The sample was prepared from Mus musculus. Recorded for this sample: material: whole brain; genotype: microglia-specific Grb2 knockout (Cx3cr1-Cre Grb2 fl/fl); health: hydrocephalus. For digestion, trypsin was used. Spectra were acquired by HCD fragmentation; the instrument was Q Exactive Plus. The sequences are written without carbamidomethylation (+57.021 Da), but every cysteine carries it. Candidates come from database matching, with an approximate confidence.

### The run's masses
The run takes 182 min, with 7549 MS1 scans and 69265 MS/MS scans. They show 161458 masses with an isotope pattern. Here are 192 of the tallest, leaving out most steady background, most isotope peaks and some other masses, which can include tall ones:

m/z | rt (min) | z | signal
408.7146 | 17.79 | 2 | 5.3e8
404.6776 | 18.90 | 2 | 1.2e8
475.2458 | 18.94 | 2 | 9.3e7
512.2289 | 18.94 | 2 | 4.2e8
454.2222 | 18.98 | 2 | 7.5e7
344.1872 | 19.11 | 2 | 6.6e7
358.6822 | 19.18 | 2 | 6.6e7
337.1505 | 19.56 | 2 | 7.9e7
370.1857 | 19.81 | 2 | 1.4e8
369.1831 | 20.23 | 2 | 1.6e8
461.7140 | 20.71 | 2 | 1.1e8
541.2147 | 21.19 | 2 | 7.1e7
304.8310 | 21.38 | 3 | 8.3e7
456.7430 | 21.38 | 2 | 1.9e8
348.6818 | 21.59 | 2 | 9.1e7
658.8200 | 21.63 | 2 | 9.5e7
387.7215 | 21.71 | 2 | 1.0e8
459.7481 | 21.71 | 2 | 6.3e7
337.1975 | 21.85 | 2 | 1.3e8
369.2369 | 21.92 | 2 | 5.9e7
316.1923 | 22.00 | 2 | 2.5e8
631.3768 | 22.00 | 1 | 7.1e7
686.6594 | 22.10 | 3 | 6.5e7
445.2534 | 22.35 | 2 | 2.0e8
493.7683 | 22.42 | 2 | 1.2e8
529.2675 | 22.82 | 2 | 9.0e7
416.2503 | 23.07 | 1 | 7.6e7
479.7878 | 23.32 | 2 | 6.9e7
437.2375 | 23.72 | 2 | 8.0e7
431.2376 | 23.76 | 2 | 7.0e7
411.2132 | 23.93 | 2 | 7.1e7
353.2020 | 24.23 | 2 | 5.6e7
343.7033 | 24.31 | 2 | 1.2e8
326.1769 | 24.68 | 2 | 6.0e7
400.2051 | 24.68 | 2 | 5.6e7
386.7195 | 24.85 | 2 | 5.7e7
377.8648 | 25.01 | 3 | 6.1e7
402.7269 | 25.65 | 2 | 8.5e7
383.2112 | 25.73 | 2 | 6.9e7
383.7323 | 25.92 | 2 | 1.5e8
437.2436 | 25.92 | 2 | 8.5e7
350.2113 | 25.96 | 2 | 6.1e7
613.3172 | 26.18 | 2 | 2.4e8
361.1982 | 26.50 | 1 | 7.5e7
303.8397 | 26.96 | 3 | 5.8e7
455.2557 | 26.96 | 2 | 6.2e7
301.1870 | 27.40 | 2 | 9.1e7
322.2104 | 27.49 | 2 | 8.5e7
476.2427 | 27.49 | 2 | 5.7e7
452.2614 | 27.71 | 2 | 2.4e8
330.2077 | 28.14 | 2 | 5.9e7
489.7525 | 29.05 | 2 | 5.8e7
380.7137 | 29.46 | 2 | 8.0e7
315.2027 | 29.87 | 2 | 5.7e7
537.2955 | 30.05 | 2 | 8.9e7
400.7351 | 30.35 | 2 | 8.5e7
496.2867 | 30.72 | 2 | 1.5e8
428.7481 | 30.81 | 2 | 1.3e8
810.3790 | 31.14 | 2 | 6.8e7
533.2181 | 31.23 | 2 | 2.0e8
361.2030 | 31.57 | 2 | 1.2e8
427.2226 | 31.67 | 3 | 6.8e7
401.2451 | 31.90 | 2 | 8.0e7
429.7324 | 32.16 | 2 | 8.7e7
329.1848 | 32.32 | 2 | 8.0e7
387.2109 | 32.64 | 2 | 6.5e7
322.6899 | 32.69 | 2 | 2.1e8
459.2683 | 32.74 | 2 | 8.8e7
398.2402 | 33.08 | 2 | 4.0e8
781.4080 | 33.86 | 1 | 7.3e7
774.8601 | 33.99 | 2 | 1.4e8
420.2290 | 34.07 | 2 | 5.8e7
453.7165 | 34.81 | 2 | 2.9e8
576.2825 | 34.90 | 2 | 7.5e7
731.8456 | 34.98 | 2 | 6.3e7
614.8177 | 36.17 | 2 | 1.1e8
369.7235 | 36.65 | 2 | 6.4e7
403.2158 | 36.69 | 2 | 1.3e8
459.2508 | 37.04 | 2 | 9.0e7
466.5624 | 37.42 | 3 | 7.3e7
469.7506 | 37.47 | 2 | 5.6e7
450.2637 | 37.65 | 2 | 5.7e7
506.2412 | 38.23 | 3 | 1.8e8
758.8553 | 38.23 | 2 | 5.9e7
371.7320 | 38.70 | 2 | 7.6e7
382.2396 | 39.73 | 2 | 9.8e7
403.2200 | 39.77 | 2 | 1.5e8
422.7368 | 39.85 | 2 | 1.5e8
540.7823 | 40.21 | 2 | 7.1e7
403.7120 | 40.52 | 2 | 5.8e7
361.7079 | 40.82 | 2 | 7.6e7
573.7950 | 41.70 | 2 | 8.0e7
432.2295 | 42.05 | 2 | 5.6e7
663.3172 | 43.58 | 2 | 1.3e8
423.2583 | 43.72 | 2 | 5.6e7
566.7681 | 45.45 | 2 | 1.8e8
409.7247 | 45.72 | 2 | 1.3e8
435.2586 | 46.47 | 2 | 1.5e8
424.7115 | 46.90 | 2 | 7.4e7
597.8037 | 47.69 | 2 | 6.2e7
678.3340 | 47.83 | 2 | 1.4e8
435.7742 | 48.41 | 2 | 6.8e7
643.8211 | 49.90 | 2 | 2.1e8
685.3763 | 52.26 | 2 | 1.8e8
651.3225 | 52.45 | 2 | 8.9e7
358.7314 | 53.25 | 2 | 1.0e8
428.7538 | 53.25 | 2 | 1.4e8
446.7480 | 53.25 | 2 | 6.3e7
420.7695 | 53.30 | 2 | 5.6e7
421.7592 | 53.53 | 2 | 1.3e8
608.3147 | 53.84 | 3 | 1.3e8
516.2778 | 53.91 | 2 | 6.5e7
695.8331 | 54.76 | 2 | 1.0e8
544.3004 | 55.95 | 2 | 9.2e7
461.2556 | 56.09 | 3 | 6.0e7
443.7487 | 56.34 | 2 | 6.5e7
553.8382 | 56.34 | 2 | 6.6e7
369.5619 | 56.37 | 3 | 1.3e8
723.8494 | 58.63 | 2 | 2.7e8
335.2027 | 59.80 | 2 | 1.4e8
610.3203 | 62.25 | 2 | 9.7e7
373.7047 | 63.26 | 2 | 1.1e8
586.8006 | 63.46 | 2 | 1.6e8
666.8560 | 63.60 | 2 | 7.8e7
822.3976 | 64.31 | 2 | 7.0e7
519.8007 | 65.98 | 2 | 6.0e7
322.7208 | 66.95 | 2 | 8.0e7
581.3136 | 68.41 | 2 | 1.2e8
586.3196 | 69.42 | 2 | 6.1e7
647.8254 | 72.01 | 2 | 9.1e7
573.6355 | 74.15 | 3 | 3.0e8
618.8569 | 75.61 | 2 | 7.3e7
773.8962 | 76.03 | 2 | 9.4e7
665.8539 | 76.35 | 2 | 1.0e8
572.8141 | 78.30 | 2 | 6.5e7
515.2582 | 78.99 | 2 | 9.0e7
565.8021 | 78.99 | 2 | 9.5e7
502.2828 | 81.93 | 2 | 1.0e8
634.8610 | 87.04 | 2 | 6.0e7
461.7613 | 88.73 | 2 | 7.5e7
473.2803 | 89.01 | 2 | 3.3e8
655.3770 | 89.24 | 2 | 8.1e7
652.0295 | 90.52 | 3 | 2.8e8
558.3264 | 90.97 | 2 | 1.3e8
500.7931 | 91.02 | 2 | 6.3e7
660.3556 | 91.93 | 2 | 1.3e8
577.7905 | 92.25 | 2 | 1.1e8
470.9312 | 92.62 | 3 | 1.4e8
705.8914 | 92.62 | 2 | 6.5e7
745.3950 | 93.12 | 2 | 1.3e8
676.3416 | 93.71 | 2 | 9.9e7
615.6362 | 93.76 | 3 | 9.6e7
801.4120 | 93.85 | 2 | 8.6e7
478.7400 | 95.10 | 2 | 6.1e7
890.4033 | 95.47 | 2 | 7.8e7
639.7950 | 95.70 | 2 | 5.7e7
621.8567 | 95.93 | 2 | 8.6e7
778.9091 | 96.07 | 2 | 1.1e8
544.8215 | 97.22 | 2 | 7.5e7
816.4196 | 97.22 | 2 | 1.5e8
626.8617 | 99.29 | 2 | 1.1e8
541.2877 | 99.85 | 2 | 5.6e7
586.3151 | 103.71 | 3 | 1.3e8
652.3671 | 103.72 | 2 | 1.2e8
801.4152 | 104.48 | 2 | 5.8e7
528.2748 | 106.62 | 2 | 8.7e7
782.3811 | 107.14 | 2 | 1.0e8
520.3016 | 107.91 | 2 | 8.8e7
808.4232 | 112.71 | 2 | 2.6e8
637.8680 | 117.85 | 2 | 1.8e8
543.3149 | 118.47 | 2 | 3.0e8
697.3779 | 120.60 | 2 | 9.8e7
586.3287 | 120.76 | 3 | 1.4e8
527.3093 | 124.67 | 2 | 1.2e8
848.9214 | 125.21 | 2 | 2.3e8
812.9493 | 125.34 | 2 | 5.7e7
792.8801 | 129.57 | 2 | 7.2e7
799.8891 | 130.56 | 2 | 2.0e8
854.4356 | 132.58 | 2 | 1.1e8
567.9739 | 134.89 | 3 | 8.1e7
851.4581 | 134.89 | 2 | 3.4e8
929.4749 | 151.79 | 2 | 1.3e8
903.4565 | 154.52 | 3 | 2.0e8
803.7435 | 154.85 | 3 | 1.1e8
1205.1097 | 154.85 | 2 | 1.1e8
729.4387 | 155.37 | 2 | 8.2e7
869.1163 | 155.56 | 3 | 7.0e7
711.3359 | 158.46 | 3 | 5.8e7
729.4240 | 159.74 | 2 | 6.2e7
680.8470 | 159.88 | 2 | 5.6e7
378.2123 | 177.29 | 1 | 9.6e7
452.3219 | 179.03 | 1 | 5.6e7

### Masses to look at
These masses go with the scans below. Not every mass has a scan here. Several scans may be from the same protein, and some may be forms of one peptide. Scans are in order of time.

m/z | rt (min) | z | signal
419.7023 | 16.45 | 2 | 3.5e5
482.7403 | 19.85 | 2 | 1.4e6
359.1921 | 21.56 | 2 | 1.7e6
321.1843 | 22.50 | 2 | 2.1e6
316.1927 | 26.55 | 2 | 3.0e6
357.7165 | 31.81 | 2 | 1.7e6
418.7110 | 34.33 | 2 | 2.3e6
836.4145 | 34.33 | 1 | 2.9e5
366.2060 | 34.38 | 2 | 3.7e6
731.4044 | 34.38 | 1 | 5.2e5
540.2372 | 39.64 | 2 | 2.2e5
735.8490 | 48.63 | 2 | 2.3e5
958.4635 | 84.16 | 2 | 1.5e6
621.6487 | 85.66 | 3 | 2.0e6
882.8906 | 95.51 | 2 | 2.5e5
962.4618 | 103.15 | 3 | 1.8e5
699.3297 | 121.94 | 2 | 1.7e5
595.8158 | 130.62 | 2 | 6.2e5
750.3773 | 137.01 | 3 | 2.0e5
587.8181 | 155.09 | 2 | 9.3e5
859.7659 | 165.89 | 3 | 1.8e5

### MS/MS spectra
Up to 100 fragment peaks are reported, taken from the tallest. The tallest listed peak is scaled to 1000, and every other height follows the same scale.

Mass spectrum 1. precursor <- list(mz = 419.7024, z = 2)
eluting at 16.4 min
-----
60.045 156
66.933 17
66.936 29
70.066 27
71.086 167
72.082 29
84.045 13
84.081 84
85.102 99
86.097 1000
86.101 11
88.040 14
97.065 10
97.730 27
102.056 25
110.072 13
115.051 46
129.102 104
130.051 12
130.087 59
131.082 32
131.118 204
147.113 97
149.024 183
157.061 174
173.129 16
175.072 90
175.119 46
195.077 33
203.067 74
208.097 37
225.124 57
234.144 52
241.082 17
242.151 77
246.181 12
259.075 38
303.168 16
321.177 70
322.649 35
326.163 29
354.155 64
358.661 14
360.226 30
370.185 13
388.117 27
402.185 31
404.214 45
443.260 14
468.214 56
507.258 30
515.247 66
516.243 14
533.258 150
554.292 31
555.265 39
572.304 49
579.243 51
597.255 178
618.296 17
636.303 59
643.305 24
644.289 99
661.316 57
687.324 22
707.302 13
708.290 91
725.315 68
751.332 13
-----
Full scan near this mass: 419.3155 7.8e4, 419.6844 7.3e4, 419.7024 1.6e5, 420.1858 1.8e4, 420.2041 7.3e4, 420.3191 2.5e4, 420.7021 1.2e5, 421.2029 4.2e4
Putative IDs:
* LQEM(ox)SSK, high
From: Fatty acid synthase (Fasn, P19096)
Marked peaks: 60.045 -> immonium S; 84.045 -> immonium E-H2O; 84.081 -> immonium K-NH3; 86.097 -> immonium L/I; 102.056 -> immonium E; 129.102 -> y1-H2O+; 130.087 -> y1-NH3+; 147.113 -> y1+; 157.061 -> internal-SS-H2O; 175.072 -> internal-SS; 225.124 -> b2-NH3+; 234.144 -> y2+; 242.151 -> b2+; 303.168 -> y3-H2O+; 321.177 -> y3+; 354.155 -> y6-H2O++; 404.214 -> y4-CH4SO+; 468.214 -> y4+; 533.258 -> y5-CH4SO+; 579.243 -> y5-H2O+; 597.255 -> y5+; 661.316 -> y6-CH4SO+; 707.302 -> y6-H2O+; 708.290 -> y6-NH3+; 725.315 -> y6+

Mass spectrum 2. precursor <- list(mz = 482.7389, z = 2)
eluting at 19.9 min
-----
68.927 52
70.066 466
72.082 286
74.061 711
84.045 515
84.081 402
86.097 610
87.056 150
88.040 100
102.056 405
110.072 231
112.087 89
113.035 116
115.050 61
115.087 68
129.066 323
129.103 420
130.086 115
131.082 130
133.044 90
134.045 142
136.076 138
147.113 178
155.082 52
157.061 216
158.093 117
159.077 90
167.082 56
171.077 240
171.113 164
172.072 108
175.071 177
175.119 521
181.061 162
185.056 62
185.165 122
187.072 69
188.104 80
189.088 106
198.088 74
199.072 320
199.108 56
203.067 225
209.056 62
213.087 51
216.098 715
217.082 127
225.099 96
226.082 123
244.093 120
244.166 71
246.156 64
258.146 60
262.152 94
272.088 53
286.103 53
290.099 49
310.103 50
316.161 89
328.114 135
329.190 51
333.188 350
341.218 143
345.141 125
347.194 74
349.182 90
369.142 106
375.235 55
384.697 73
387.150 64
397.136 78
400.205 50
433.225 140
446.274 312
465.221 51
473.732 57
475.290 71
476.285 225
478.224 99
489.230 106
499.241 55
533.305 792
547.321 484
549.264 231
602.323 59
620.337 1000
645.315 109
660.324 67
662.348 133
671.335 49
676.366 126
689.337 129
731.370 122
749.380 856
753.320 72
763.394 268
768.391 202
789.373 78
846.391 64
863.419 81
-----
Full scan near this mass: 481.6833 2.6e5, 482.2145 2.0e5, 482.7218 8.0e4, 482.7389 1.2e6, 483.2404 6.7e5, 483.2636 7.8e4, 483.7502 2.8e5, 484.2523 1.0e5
Putative IDs:
* TNESSLSAR, high
From: Uracil nucleotide/cysteinyl leukotriene receptor (Gpr17, Q6NS65)
Marked peaks: 74.061 -> a1+; 84.045 -> immonium E-H2O; 86.097 -> immonium L/I; 87.056 -> immonium N; 102.056 -> immonium E; 112.087 -> immonium R-NH3; 131.082 -> internal-SA-CO; 157.061 -> internal-SS-H2O; 158.093 -> y1-NH3+; 159.077 -> internal-SA; 175.071 -> internal-SS; 175.119 -> y1+; 188.104 -> a2+; 189.088 -> internal-ES-CO; 198.088 -> b2-H2O+; 199.072 -> b2-NH3+; 216.098 -> b2+; 217.082 -> internal-ES; 226.082 -> internal-NE-H2O; 244.093 -> internal-NE; 246.156 -> y2+; 316.161 -> y3-NH3+; 328.114 -> b3-NH3+; 333.188 -> y3+; 345.141 -> b3+; 446.274 -> y4+; 473.732 -> parent-H2O++; 533.305 -> y5+; 602.323 -> y6-H2O+; 620.337 -> y6+; 731.370 -> y7-H2O+; 749.380 -> y7+; 846.391 -> y8-NH3+; 863.419 -> y8+

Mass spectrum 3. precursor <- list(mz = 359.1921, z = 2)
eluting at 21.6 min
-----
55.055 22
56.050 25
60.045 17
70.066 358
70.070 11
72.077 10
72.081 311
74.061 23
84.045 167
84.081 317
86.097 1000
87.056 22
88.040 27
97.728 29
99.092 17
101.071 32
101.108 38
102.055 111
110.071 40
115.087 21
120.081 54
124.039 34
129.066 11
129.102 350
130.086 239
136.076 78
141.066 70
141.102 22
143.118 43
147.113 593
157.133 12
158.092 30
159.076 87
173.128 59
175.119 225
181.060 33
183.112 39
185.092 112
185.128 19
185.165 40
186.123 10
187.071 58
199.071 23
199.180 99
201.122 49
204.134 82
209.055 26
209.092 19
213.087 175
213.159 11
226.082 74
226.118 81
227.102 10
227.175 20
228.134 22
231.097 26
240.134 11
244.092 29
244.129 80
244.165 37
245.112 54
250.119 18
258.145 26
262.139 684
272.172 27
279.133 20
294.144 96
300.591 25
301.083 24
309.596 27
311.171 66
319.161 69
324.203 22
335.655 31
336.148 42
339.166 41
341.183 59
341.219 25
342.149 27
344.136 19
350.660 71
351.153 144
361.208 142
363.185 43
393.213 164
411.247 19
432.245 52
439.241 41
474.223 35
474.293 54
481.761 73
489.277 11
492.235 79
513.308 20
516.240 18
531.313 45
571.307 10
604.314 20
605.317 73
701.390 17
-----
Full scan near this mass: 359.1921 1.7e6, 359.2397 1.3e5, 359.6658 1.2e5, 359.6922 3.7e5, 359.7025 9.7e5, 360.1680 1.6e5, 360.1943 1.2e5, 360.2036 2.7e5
Putative IDs:
* GEVLDGK, fairly high
From: RUN domain-containing protein 3A (Rundc3a, O08576)
Marked peaks: 72.081 -> immonium V; 84.045 -> immonium E-H2O; 84.081 -> immonium K-NH3; 86.097 -> immonium L/I; 88.040 -> immonium D; 101.108 -> immonium K; 102.055 -> immonium E; 129.102 -> y1-H2O+; 130.086 -> y1-NH3+; 147.113 -> y1+; 159.076 -> a2+; 186.123 -> y2-H2O+; 187.071 -> b2+; 204.134 -> y2+; 258.145 -> a3+; 319.161 -> y3+; 432.245 -> y4+; 513.308 -> y5-H2O+; 531.313 -> y5+

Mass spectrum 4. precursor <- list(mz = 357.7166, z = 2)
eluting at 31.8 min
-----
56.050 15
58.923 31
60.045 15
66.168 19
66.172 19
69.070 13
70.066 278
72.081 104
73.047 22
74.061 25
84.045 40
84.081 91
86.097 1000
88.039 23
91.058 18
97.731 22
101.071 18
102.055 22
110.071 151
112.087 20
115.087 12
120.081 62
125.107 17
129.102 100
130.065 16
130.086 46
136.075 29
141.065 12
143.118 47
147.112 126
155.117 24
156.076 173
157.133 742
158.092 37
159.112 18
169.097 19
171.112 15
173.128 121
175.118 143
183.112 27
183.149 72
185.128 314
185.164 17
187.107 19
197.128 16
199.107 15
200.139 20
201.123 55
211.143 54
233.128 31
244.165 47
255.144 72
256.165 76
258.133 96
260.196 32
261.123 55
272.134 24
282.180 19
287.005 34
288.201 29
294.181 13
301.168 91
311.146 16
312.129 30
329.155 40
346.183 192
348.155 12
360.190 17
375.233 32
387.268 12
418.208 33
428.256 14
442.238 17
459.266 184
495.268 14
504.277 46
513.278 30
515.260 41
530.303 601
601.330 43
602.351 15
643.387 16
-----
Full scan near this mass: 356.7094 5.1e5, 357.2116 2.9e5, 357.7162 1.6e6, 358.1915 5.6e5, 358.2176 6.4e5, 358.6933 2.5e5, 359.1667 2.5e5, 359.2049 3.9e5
Putative IDs:
* ALALGNR, high
From: Uracil nucleotide/cysteinyl leukotriene receptor (Gpr17, Q6NS65)
Marked peaks: 86.097 -> immonium L/I; 112.087 -> immonium R-NH3; 143.118 -> internal-LG-CO; 157.133 -> a2+; 158.092 -> y1-NH3+; 171.112 -> internal-LG; 175.118 -> y1+; 185.128 -> b2+; 256.165 -> b3+; 272.134 -> y2-NH3+; 329.155 -> y3-NH3+; 346.183 -> y3+; 442.238 -> y4-NH3+; 459.266 -> y4+; 513.278 -> y5-NH3+; 530.303 -> y5+; 643.387 -> y6+

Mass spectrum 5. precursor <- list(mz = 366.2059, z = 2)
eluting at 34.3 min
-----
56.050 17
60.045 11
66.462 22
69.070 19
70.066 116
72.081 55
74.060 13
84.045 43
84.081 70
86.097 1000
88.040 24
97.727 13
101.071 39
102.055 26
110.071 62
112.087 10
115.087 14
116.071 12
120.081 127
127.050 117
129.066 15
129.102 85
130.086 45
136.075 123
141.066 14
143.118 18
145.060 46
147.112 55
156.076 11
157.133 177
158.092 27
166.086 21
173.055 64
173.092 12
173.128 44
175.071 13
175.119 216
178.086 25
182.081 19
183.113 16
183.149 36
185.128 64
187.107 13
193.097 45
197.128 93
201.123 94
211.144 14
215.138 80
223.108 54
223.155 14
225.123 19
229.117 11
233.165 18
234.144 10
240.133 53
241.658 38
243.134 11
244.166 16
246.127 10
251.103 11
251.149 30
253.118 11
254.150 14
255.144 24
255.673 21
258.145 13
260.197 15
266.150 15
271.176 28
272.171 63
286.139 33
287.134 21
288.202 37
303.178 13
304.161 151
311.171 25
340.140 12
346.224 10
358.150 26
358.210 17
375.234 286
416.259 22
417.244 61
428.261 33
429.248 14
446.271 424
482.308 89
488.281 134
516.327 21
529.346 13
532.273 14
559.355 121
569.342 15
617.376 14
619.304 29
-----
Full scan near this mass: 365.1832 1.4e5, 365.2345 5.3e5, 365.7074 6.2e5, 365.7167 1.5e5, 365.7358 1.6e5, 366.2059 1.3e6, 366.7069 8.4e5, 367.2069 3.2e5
Putative IDs:
* GDLASIR, high
From: Fatty acid synthase (Fasn, P19096)
Marked peaks: 60.045 -> immonium S; 86.097 -> immonium L/I; 88.040 -> immonium D; 112.087 -> immonium R-NH3; 145.060 -> a2+; 157.133 -> internal-LA-CO; 158.092 -> y1-NH3+; 173.055 -> b2+; 173.128 -> internal-SI-CO; 175.119 -> y1+; 183.113 -> internal-SI-H2O; 185.128 -> internal-LA; 201.123 -> internal-SI; 229.117 -> internal-DL; 258.145 -> a3+; 271.176 -> y2-NH3+; 286.139 -> b3+; 288.202 -> y2+; 358.210 -> y3-NH3+; 375.234 -> y3+; 428.261 -> y4-H2O+; 429.248 -> y4-NH3+; 446.271 -> y4+; 559.355 -> y5+

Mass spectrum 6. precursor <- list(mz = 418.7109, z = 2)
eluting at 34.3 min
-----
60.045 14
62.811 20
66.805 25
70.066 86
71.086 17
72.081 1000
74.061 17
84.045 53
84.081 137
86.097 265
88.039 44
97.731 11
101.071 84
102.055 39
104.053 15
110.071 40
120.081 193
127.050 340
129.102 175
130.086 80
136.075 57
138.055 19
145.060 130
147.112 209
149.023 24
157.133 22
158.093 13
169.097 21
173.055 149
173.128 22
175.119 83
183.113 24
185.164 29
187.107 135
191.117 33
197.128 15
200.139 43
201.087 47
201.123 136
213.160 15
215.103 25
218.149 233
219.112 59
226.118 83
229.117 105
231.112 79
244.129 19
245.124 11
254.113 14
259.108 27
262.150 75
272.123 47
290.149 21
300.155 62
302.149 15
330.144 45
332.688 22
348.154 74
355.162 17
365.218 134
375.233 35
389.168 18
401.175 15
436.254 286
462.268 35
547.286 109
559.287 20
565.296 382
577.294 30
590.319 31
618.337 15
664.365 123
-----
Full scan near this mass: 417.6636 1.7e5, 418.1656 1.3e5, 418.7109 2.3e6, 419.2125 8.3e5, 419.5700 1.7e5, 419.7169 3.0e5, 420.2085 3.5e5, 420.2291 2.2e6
Putative IDs:
* GDVEAFAK, high
From: Proteasomal ubiquitin receptor ADRM1 (Adrm1, Q9JKV1)
Marked peaks: 72.081 -> immonium V; 84.045 -> immonium E-H2O; 84.081 -> immonium K-NH3; 88.039 -> immonium D; 102.055 -> immonium E; 120.081 -> immonium F; 129.102 -> y1-H2O+; 130.086 -> y1-NH3+; 145.060 -> a2+; 147.112 -> y1+; 173.055 -> b2+; 187.107 -> internal-DV-CO; 191.117 -> internal-AF-CO; 200.139 -> y2-H2O+; 201.087 -> internal-EA; 201.123 -> y2-NH3+; 215.103 -> internal-DV; 218.149 -> y2+; 219.112 -> internal-AF; 229.117 -> internal-VE; 244.129 -> a3+; 254.113 -> b3-H2O+; 272.123 -> b3+; 290.149 -> internal-AFA; 300.155 -> internal-VEA; 330.144 -> internal-EAF-H2O; 332.688 -> y6++; 348.154 -> internal-EAF; 365.218 -> y3+; 436.254 -> y4+; 547.286 -> y5-H2O+; 565.296 -> y5+; 664.365 -> y6+

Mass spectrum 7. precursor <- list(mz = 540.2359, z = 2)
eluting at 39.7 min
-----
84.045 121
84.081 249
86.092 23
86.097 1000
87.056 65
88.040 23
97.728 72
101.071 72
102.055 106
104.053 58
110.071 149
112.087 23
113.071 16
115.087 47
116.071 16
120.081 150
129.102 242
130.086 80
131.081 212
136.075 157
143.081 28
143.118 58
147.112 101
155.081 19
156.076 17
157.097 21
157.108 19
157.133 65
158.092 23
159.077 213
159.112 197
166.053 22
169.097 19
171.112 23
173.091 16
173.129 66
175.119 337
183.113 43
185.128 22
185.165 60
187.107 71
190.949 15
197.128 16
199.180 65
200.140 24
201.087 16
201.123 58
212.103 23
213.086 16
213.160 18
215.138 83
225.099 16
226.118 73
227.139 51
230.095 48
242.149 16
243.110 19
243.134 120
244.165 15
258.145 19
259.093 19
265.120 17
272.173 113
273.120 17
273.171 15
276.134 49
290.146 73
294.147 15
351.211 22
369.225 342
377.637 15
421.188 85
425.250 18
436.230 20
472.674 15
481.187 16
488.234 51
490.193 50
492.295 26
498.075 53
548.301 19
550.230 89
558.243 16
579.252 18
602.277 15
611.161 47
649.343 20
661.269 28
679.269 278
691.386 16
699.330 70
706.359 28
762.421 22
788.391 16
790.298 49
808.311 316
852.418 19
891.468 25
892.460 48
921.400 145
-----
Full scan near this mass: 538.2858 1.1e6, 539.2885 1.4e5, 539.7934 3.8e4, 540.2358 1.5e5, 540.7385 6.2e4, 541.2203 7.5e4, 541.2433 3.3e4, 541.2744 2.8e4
Putative IDs:
* SALEEEMDR, high
From: Heme oxygenase 2 (Hmox2, O70252)
Marked peaks: 84.045 -> immonium E-H2O; 86.097 -> immonium L/I; 88.040 -> immonium D; 102.055 -> immonium E; 104.053 -> immonium M; 112.087 -> immonium R-NH3; 131.081 -> a2+; 157.108 -> y1-H2O+; 158.092 -> y1-NH3+; 159.077 -> b2+; 175.119 -> y1+; 244.165 -> a3+; 273.120 -> y2-NH3+; 290.146 -> y2+; 421.188 -> y3+; 550.230 -> y4+; 661.269 -> y5-H2O+; 679.269 -> y5+; 790.298 -> y6-H2O+; 808.311 -> y6+; 921.400 -> y7+

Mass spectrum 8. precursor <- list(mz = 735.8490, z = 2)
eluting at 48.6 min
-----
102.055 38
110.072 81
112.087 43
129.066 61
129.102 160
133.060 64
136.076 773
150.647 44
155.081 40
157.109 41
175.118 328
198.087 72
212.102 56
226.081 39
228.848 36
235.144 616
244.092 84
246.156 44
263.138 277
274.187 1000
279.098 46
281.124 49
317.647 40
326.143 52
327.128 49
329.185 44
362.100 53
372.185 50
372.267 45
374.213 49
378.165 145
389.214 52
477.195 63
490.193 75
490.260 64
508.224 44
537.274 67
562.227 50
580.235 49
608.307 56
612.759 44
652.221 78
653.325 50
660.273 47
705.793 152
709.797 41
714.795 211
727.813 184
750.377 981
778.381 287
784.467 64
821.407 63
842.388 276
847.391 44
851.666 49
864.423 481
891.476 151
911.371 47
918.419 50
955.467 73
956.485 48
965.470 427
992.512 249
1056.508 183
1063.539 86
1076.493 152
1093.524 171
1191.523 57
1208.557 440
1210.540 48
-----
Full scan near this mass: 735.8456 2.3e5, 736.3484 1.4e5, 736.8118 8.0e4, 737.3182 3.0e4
Putative IDs:
* VYDQTNPYTDVR, high
From: Ubiquitin carboxyl-terminal hydrolase 24 (Usp24, B1AY13)
Marked peaks: 112.087 -> immonium R-NH3; 136.076 -> immonium Y; 157.109 -> y1-H2O+; 175.118 -> y1+; 212.102 -> internal-NP; 235.144 -> a2+; 244.092 -> internal-DQ; 263.138 -> b2+; 274.187 -> y2+; 279.098 -> internal-YD; 372.185 -> y3-NH3+; 378.165 -> b3+; 389.214 -> y3+; 477.195 -> internal-PYTD; 490.260 -> y4+; 653.325 -> y5+; 750.377 -> y6+; 847.391 -> y7-NH3+; 864.423 -> y7+; 965.470 -> y8+; 1076.493 -> y9-NH3+; 1093.524 -> y9+; 1191.523 -> y10-NH3+; 1208.557 -> y10+
Probable co-eluting peptide: AGAGSATLSM(ox)AYAGAR (2+), giving 129.066 -> b2+; 246.156 -> y2+; 374.213 -> y4+; 537.274 -> y5+; 955.467 -> y9+; 1056.508 -> y10+

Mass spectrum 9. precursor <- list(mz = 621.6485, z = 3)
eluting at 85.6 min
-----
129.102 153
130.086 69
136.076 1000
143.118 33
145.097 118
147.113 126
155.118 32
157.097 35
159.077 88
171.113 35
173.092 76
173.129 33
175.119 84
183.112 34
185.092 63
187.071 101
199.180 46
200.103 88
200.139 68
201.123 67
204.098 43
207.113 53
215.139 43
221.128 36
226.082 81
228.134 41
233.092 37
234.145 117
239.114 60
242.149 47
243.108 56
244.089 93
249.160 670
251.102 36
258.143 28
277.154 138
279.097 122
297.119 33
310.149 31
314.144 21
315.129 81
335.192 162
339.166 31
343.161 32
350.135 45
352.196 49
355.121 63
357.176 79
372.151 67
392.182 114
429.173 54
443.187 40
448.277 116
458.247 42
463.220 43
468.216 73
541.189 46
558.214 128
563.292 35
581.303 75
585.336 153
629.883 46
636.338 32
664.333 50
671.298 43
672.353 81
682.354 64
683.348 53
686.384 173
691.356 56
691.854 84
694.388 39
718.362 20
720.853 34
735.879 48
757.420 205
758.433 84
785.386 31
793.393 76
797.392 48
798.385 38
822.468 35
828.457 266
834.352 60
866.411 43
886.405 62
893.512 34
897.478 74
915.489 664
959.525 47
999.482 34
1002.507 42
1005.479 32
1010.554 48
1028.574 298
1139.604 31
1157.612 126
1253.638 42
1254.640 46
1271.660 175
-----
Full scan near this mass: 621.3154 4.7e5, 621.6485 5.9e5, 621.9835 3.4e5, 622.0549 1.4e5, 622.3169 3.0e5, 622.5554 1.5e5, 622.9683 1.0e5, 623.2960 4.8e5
Putative IDs:
* IYDAQNELSAATHLTSK isolated at M+1, fairly high
From: DCC-interacting protein 13-alpha (Appl1, Q8K3H0)
Marked peaks: 129.102 -> y1-H2O+; 130.086 -> y1-NH3+; 136.076 -> immonium Y; 145.097 -> internal-AT-CO; 147.113 -> y1+; 159.077 -> internal-SA; 173.092 -> internal-AT; 173.129 -> internal-LS-CO; 183.112 -> internal-LS-H2O; 187.071 -> internal-DA; 200.103 -> internal-AQ; 201.123 -> internal-LS; 215.139 -> internal-LT; 234.145 -> y2+; 239.114 -> internal-TH; 243.108 -> internal-QN; 249.160 -> a2+; 251.102 -> internal-YD-CO; 277.154 -> b2+; 279.097 -> internal-YD; 310.149 -> internal-ATH; 314.144 -> internal-AQN; 315.129 -> internal-DAQ; 335.192 -> y3+; 339.166 -> internal-NEL-H2O; 350.135 -> internal-YDA; 352.196 -> internal-THL; 357.176 -> internal-NEL; 372.151 -> internal-QNE; 392.182 -> b3+; 429.173 -> internal-DAQN; 443.187 -> internal-AQNE; 448.277 -> y4+; 458.247 -> y9++; 463.220 -> b4+; 585.336 -> y5+; 636.338 -> y12++; 686.384 -> y6+; 691.356 -> y13-H2O++; 691.854 -> y13-NH3++; 735.879 -> y14++; 757.420 -> y7+; 793.393 -> y15++; 828.457 -> y8+; 866.411 -> y16-NH3++; 897.478 -> y9-H2O+; 915.489 -> y9+; 1010.554 -> y10-H2O+; 1028.574 -> y10+; 1139.604 -> y11-H2O+; 1157.612 -> y11+; 1253.638 -> y12-H2O+; 1254.640 -> y12-NH3+; 1271.660 -> y12+

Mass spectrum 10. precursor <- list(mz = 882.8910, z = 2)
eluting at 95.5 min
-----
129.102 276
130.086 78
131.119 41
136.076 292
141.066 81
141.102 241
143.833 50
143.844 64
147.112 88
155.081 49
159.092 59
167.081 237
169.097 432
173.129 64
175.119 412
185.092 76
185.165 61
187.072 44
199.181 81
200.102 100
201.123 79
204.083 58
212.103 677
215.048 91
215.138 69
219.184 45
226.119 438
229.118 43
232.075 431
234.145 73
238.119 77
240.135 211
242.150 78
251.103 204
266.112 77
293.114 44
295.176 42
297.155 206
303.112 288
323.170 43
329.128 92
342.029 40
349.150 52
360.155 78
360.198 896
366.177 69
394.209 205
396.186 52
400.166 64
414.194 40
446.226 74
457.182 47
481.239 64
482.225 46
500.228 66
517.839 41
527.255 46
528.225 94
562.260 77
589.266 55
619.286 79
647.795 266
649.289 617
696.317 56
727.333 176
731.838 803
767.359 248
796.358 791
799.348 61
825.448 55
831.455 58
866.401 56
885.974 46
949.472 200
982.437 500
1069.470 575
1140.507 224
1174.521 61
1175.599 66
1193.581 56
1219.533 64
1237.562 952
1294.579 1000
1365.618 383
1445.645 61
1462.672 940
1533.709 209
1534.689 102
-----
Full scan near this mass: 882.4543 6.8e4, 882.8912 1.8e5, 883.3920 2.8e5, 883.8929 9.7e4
Putative IDs:
* ACAPAGPASWFSSDGQR, high
From: RUN domain-containing protein 3A (Rundc3a, O08576)
Marked peaks: 141.102 -> internal-AP-CO; 155.081 -> internal-GP; 159.092 -> immonium W; 169.097 -> internal-AP; 175.119 -> y1+; 204.083 -> a2+; 226.119 -> internal-PAG; 232.075 -> b2+; 240.135 -> internal-APA; 297.155 -> internal-APAG; 303.112 -> b3+; 323.170 -> internal-PAGP; 329.128 -> internal-CAP; 360.198 -> y3+; 394.209 -> internal-PAGPA; 400.166 -> b4+; 481.239 -> internal-PAGPAS; 500.228 -> a6+; 528.225 -> b6+; 562.260 -> y5+; 619.286 -> y11++; 647.795 -> y12++; 649.289 -> y6+; 696.317 -> b8+; 731.838 -> y14++; 767.359 -> y15++; 796.358 -> y7+; 982.437 -> y8+; 1069.470 -> y9+; 1140.507 -> y10+; 1237.562 -> y11+; 1294.579 -> y12+; 1365.618 -> y13+; 1445.645 -> y14-NH3+; 1462.672 -> y14+; 1533.709 -> y15+

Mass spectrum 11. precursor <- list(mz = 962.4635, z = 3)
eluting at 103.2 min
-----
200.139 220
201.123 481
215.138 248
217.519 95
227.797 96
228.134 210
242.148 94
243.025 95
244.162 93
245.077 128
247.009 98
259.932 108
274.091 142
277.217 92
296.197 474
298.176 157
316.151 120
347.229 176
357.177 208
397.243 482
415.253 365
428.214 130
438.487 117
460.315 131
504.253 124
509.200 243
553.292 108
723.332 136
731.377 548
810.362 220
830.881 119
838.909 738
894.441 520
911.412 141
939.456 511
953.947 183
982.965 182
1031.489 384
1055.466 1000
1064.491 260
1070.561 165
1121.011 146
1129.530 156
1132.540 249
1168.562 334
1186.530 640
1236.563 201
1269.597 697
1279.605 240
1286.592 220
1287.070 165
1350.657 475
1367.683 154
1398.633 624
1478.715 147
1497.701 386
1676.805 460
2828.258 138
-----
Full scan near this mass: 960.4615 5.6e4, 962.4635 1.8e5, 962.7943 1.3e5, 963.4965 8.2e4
Putative IDs:
* VTITVDEYSSNPTQAFTHYNINQSR, high
From: Metallophosphoesterase MPPED2 (Mpped2, Q9CZJ0)
Marked peaks: 200.139 -> internal-NI-CO; 201.123 -> b2+; 215.138 -> internal-TI; 228.134 -> internal-NI; 245.077 -> internal-DE; 296.197 -> b3-H2O+; 316.151 -> internal-TVD; 397.243 -> b4-H2O+; 415.253 -> b4+; 504.253 -> y4+; 731.377 -> y6+; 838.909 -> y14++; 894.441 -> y7+; 939.456 -> y16++; 982.965 -> y17++; 1031.489 -> y8+; 1064.491 -> y18++; 1132.540 -> y9+; 1186.530 -> y20++; 1279.605 -> y10+; 1286.592 -> y22++; 1350.657 -> y11+; 1478.715 -> y12+; 1676.805 -> y14+

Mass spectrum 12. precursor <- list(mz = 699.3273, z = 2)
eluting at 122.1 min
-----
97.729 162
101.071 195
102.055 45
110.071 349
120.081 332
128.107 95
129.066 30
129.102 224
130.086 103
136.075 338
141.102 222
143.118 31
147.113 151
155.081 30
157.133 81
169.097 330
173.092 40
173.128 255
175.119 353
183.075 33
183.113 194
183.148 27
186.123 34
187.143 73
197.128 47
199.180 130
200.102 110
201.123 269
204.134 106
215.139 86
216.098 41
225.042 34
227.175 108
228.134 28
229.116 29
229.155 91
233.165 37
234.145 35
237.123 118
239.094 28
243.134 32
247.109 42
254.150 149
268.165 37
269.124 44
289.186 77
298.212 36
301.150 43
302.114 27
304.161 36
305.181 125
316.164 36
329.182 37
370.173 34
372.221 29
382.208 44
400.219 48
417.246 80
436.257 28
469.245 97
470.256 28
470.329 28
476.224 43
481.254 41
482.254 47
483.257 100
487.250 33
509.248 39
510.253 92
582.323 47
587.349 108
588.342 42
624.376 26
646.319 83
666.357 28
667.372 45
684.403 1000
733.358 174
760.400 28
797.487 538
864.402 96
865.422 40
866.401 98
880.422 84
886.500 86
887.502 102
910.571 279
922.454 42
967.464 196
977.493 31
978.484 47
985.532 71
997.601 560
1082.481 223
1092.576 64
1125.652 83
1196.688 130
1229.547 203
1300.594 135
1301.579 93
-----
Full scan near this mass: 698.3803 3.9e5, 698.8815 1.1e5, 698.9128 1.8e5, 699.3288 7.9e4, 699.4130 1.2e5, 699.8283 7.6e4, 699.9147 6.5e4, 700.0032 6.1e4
Putative IDs:
* PAFDSFSAVWDR, high
From: Holocytochrome c-type synthase (Hccs, P53702)
Marked peaks: 120.081 -> immonium F; 141.102 -> a2+; 169.097 -> b2+; 175.119 -> y1+; 316.164 -> b3+; 476.224 -> y3+; 646.319 -> y5+; 733.358 -> y6+; 880.422 -> y7+; 967.464 -> y8+; 1082.481 -> y9+; 1229.547 -> y10+; 1300.594 -> y11+

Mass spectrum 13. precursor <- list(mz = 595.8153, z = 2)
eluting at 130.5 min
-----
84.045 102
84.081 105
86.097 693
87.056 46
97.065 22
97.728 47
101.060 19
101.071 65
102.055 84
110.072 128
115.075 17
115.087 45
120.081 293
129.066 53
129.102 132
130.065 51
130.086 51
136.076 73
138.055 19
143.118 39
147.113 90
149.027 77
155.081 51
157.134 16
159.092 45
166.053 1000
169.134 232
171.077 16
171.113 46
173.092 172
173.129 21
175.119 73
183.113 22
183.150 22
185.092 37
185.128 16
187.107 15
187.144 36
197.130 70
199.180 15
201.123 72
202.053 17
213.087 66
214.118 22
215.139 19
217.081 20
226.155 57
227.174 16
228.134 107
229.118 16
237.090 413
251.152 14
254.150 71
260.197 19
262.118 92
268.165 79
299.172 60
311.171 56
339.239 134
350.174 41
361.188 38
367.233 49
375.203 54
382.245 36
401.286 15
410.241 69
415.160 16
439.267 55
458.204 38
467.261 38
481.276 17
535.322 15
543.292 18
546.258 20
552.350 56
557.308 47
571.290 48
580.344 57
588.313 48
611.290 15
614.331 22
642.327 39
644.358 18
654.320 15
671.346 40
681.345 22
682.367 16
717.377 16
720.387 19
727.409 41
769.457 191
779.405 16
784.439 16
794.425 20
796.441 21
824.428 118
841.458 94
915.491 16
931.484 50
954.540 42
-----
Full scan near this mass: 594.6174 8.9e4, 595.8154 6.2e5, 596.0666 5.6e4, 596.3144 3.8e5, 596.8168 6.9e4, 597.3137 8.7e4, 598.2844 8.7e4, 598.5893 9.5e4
Putative IDs:
* LGPVGGVFNLAM(ox), high
From: Fatty acid synthase (Fasn, P19096)
Marked peaks: 86.097 -> immonium L/I; 87.056 -> immonium N; 102.055 -> y1-CH4SO+; 120.081 -> immonium F; 143.118 -> a2+; 155.081 -> internal-GP; 157.134 -> internal-LA-CO; 166.053 -> y1+; 169.134 -> internal-PV-CO; 171.113 -> b2+; 173.092 -> y2-CH4SO+; 185.128 -> internal-LA; 197.130 -> internal-PV; 214.118 -> internal-VGG; 228.134 -> internal-NL; 237.090 -> y2+; 254.150 -> internal-GPV; 262.118 -> internal-FN; 268.165 -> b3+; 299.172 -> internal-NLA; 311.171 -> internal-GPVG; 339.239 -> a4+; 350.174 -> y3+; 361.188 -> internal-VFN; 367.233 -> b4+; 375.203 -> internal-FNL; 410.241 -> internal-PVGGV; 481.276 -> b6+; 552.350 -> a7+; 557.308 -> internal-PVGGVF; 580.344 -> b7+; 611.290 -> y5+; 727.409 -> b8+; 824.428 -> b9-NH3+; 841.458 -> b9+; 954.540 -> b10+

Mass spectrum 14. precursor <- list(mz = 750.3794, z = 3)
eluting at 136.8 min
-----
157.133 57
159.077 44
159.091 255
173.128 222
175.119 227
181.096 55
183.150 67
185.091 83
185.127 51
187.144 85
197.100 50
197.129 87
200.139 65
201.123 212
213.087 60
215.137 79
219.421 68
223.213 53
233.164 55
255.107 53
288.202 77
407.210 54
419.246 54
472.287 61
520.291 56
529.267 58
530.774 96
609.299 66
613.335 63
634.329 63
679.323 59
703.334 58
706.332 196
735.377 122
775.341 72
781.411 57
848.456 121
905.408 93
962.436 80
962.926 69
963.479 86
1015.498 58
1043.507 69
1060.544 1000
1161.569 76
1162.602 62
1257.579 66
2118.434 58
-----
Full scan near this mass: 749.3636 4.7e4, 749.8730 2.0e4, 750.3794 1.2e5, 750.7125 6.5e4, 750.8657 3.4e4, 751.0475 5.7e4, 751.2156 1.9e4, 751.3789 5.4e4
Putative IDs:
* VTITGTSQNWTPDLTNLMTR, fairly high
From: Olfactory marker protein (Omp, Q64288)
Marked peaks: 159.077 -> internal-TG; 159.091 -> immonium W; 173.128 -> a2+; 175.119 -> y1+; 185.091 -> internal-PD-CO; 187.144 -> internal-TI-CO; 197.129 -> internal-TI-H2O; 201.123 -> b2+; 213.087 -> internal-PD; 215.137 -> internal-TI; 407.210 -> y3+; 520.291 -> y4+; 530.774 -> y9++; 634.329 -> y5+; 735.377 -> y6+; 848.456 -> y7+; 963.479 -> y8+; 1043.507 -> y9-NH3+; 1060.544 -> y9+

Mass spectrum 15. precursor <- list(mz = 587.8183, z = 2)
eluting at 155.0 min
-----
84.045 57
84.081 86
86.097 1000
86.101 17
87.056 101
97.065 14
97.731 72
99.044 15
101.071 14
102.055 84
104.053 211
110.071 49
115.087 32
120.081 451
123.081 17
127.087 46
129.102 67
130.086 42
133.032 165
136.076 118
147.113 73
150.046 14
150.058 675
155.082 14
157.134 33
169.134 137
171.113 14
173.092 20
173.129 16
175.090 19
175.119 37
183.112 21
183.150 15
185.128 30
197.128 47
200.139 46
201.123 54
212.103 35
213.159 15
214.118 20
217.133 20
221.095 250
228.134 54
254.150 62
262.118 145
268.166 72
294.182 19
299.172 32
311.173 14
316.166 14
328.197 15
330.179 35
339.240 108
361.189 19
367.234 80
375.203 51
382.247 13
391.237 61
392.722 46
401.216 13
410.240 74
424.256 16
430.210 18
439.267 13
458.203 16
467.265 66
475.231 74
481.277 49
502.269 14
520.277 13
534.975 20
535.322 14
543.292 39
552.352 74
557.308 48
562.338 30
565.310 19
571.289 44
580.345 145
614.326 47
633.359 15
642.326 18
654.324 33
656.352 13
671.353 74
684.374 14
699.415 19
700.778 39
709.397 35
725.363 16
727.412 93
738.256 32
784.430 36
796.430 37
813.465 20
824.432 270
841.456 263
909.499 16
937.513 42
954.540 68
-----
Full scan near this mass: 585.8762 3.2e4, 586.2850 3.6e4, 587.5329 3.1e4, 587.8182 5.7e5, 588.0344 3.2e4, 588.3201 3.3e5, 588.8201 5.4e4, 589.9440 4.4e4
Relative to scan 13, the neutral mass is about 15.99 Da lighter. Recurring here: that scan's b2+, b3+, b4+, b6+, b7+, b8+, b9+ and b10+. Shifted by that mass: that scan's y1+ to 150.058, y2+ to 221.095.
Putative IDs:
* LGPVGGVFNLAM, high
From: Fatty acid synthase (Fasn, P19096)
Marked peaks: 86.097 -> immonium L/I; 87.056 -> immonium N; 104.053 -> immonium M; 120.081 -> immonium F; 127.087 -> internal-GP-CO; 150.058 -> y1+; 155.082 -> internal-GP; 157.134 -> internal-LA-CO; 169.134 -> internal-PV-CO; 171.113 -> b2+; 185.128 -> internal-LA; 197.128 -> internal-PV; 200.139 -> internal-NL-CO; 214.118 -> internal-VGG; 221.095 -> y2+; 228.134 -> internal-NL; 254.150 -> internal-GPV; 262.118 -> internal-FN; 268.166 -> b3+; 299.172 -> internal-NLA; 311.173 -> internal-GPVG; 339.240 -> a4+; 361.189 -> internal-VFN; 367.234 -> b4+; 375.203 -> internal-FNL; 410.240 -> internal-PVGGV; 424.256 -> b5+; 430.210 -> y4-H2O+; 481.277 -> b6+; 552.352 -> a7+; 557.308 -> internal-PVGGVF; 562.338 -> b7-H2O+; 580.345 -> b7+; 699.415 -> a8+; 709.397 -> b8-H2O+; 727.412 -> b8+; 813.465 -> a9+; 824.432 -> b9-NH3+; 841.456 -> b9+; 937.513 -> b10-NH3+; 954.540 -> b10+

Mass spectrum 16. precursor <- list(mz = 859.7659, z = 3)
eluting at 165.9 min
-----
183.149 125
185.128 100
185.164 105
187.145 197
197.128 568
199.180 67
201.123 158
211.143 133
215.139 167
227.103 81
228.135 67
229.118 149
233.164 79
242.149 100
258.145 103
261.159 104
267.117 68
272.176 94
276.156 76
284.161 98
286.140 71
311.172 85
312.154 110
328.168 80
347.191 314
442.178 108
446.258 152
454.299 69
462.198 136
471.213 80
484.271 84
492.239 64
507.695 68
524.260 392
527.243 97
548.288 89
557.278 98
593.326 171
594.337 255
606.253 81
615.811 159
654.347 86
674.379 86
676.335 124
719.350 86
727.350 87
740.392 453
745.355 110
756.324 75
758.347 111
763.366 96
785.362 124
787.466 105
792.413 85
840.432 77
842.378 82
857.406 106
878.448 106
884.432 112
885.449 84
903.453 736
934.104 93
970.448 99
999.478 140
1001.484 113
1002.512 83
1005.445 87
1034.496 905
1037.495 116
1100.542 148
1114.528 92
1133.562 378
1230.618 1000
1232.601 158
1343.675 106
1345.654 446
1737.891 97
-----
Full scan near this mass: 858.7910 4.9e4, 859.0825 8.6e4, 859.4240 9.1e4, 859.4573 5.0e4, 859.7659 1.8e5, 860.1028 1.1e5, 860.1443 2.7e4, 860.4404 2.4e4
Putative IDs:
* ITSCLTSLNGALDPVMYFFVAEK isolated at M+1, high
From: Uracil nucleotide/cysteinyl leukotriene receptor (Gpr17, Q6NS65)
Marked peaks: 185.128 -> internal-AL; 187.145 -> a2+; 197.128 -> b2-H2O+; 201.123 -> internal-SL; 215.139 -> b2+; 228.135 -> internal-LN; 229.118 -> internal-LD; 242.149 -> internal-GAL; 258.145 -> y2-H2O+; 276.156 -> y2+; 284.161 -> b3-H2O+; 312.154 -> internal-DPV; 328.168 -> internal-PVM; 347.191 -> y3+; 442.178 -> internal-MYF; 446.258 -> y4+; 462.198 -> b4+; 557.278 -> b5-H2O+; 593.326 -> y5+; 615.811 -> y10++; 676.335 -> b6+; 740.392 -> y6+; 745.355 -> b7-H2O+; 763.366 -> b7+; 785.362 -> internal-PVMYFF; 885.449 -> y7-H2O+; 903.453 -> y7+; 1001.484 -> y18++; 1034.496 -> y8+; 1100.542 -> b11-H2O+; 1133.562 -> y9+; 1230.618 -> y10+; 1345.654 -> y11+

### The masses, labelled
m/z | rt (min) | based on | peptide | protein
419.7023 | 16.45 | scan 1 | LQEM(ox)SSK | Fasn
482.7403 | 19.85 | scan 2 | TNESSLSAR | Gpr17
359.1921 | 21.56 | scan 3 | GEVLDGK | Rundc3a
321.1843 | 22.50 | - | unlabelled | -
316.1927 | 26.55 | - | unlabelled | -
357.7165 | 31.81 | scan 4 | ALALGNR | Gpr17
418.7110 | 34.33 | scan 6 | GDVEAFAK | Adrm1
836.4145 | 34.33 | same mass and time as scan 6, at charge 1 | GDVEAFAK | Adrm1
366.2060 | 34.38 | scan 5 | GDLASIR | Fasn
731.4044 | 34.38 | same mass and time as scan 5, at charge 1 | GDLASIR | Fasn
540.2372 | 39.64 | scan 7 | SALEEEMDR | Hmox2
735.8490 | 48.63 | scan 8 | VYDQTNPYTDVR | Usp24
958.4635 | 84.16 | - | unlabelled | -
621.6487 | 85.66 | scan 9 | IYDAQNELSAATHLTSK isolated at M+1 | Appl1
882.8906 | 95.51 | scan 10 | ACAPAGPASWFSSDGQR | Rundc3a
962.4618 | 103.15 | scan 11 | VTITVDEYSSNPTQAFTHYNINQSR | Mpped2
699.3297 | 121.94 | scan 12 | PAFDSFSAVWDR | Hccs
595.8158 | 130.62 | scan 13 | LGPVGGVFNLAM(ox) | Fasn
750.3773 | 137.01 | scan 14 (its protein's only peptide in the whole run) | VTITGTSQNWTPDLTNLMTR | Omp (rests on one peptide)
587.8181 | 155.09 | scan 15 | LGPVGGVFNLAM | Fasn
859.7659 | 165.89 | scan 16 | ITSCLTSLNGALDPVMYFFVAEK isolated at M+1 | Gpr17

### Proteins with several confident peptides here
- Scans 1, 5, 13 and 15: 3 peptides of Fatty acid synthase (Fasn, P19096). These scans cover residues 1532-1538, 1955-1966 and 2181-2187 of its 2504 residues.
- Scans 2, 4 and 16: 3 peptides of Uracil nucleotide/cysteinyl leukotriene receptor (Gpr17, Q6NS65). These scans cover residues 274-303 and 328-336 of its 339 residues.
- Scans 3 and 10: 2 peptides of RUN domain-containing protein 3A (Rundc3a, O08576). These scans cover residues 75-91 and 188-194 of its 446 residues.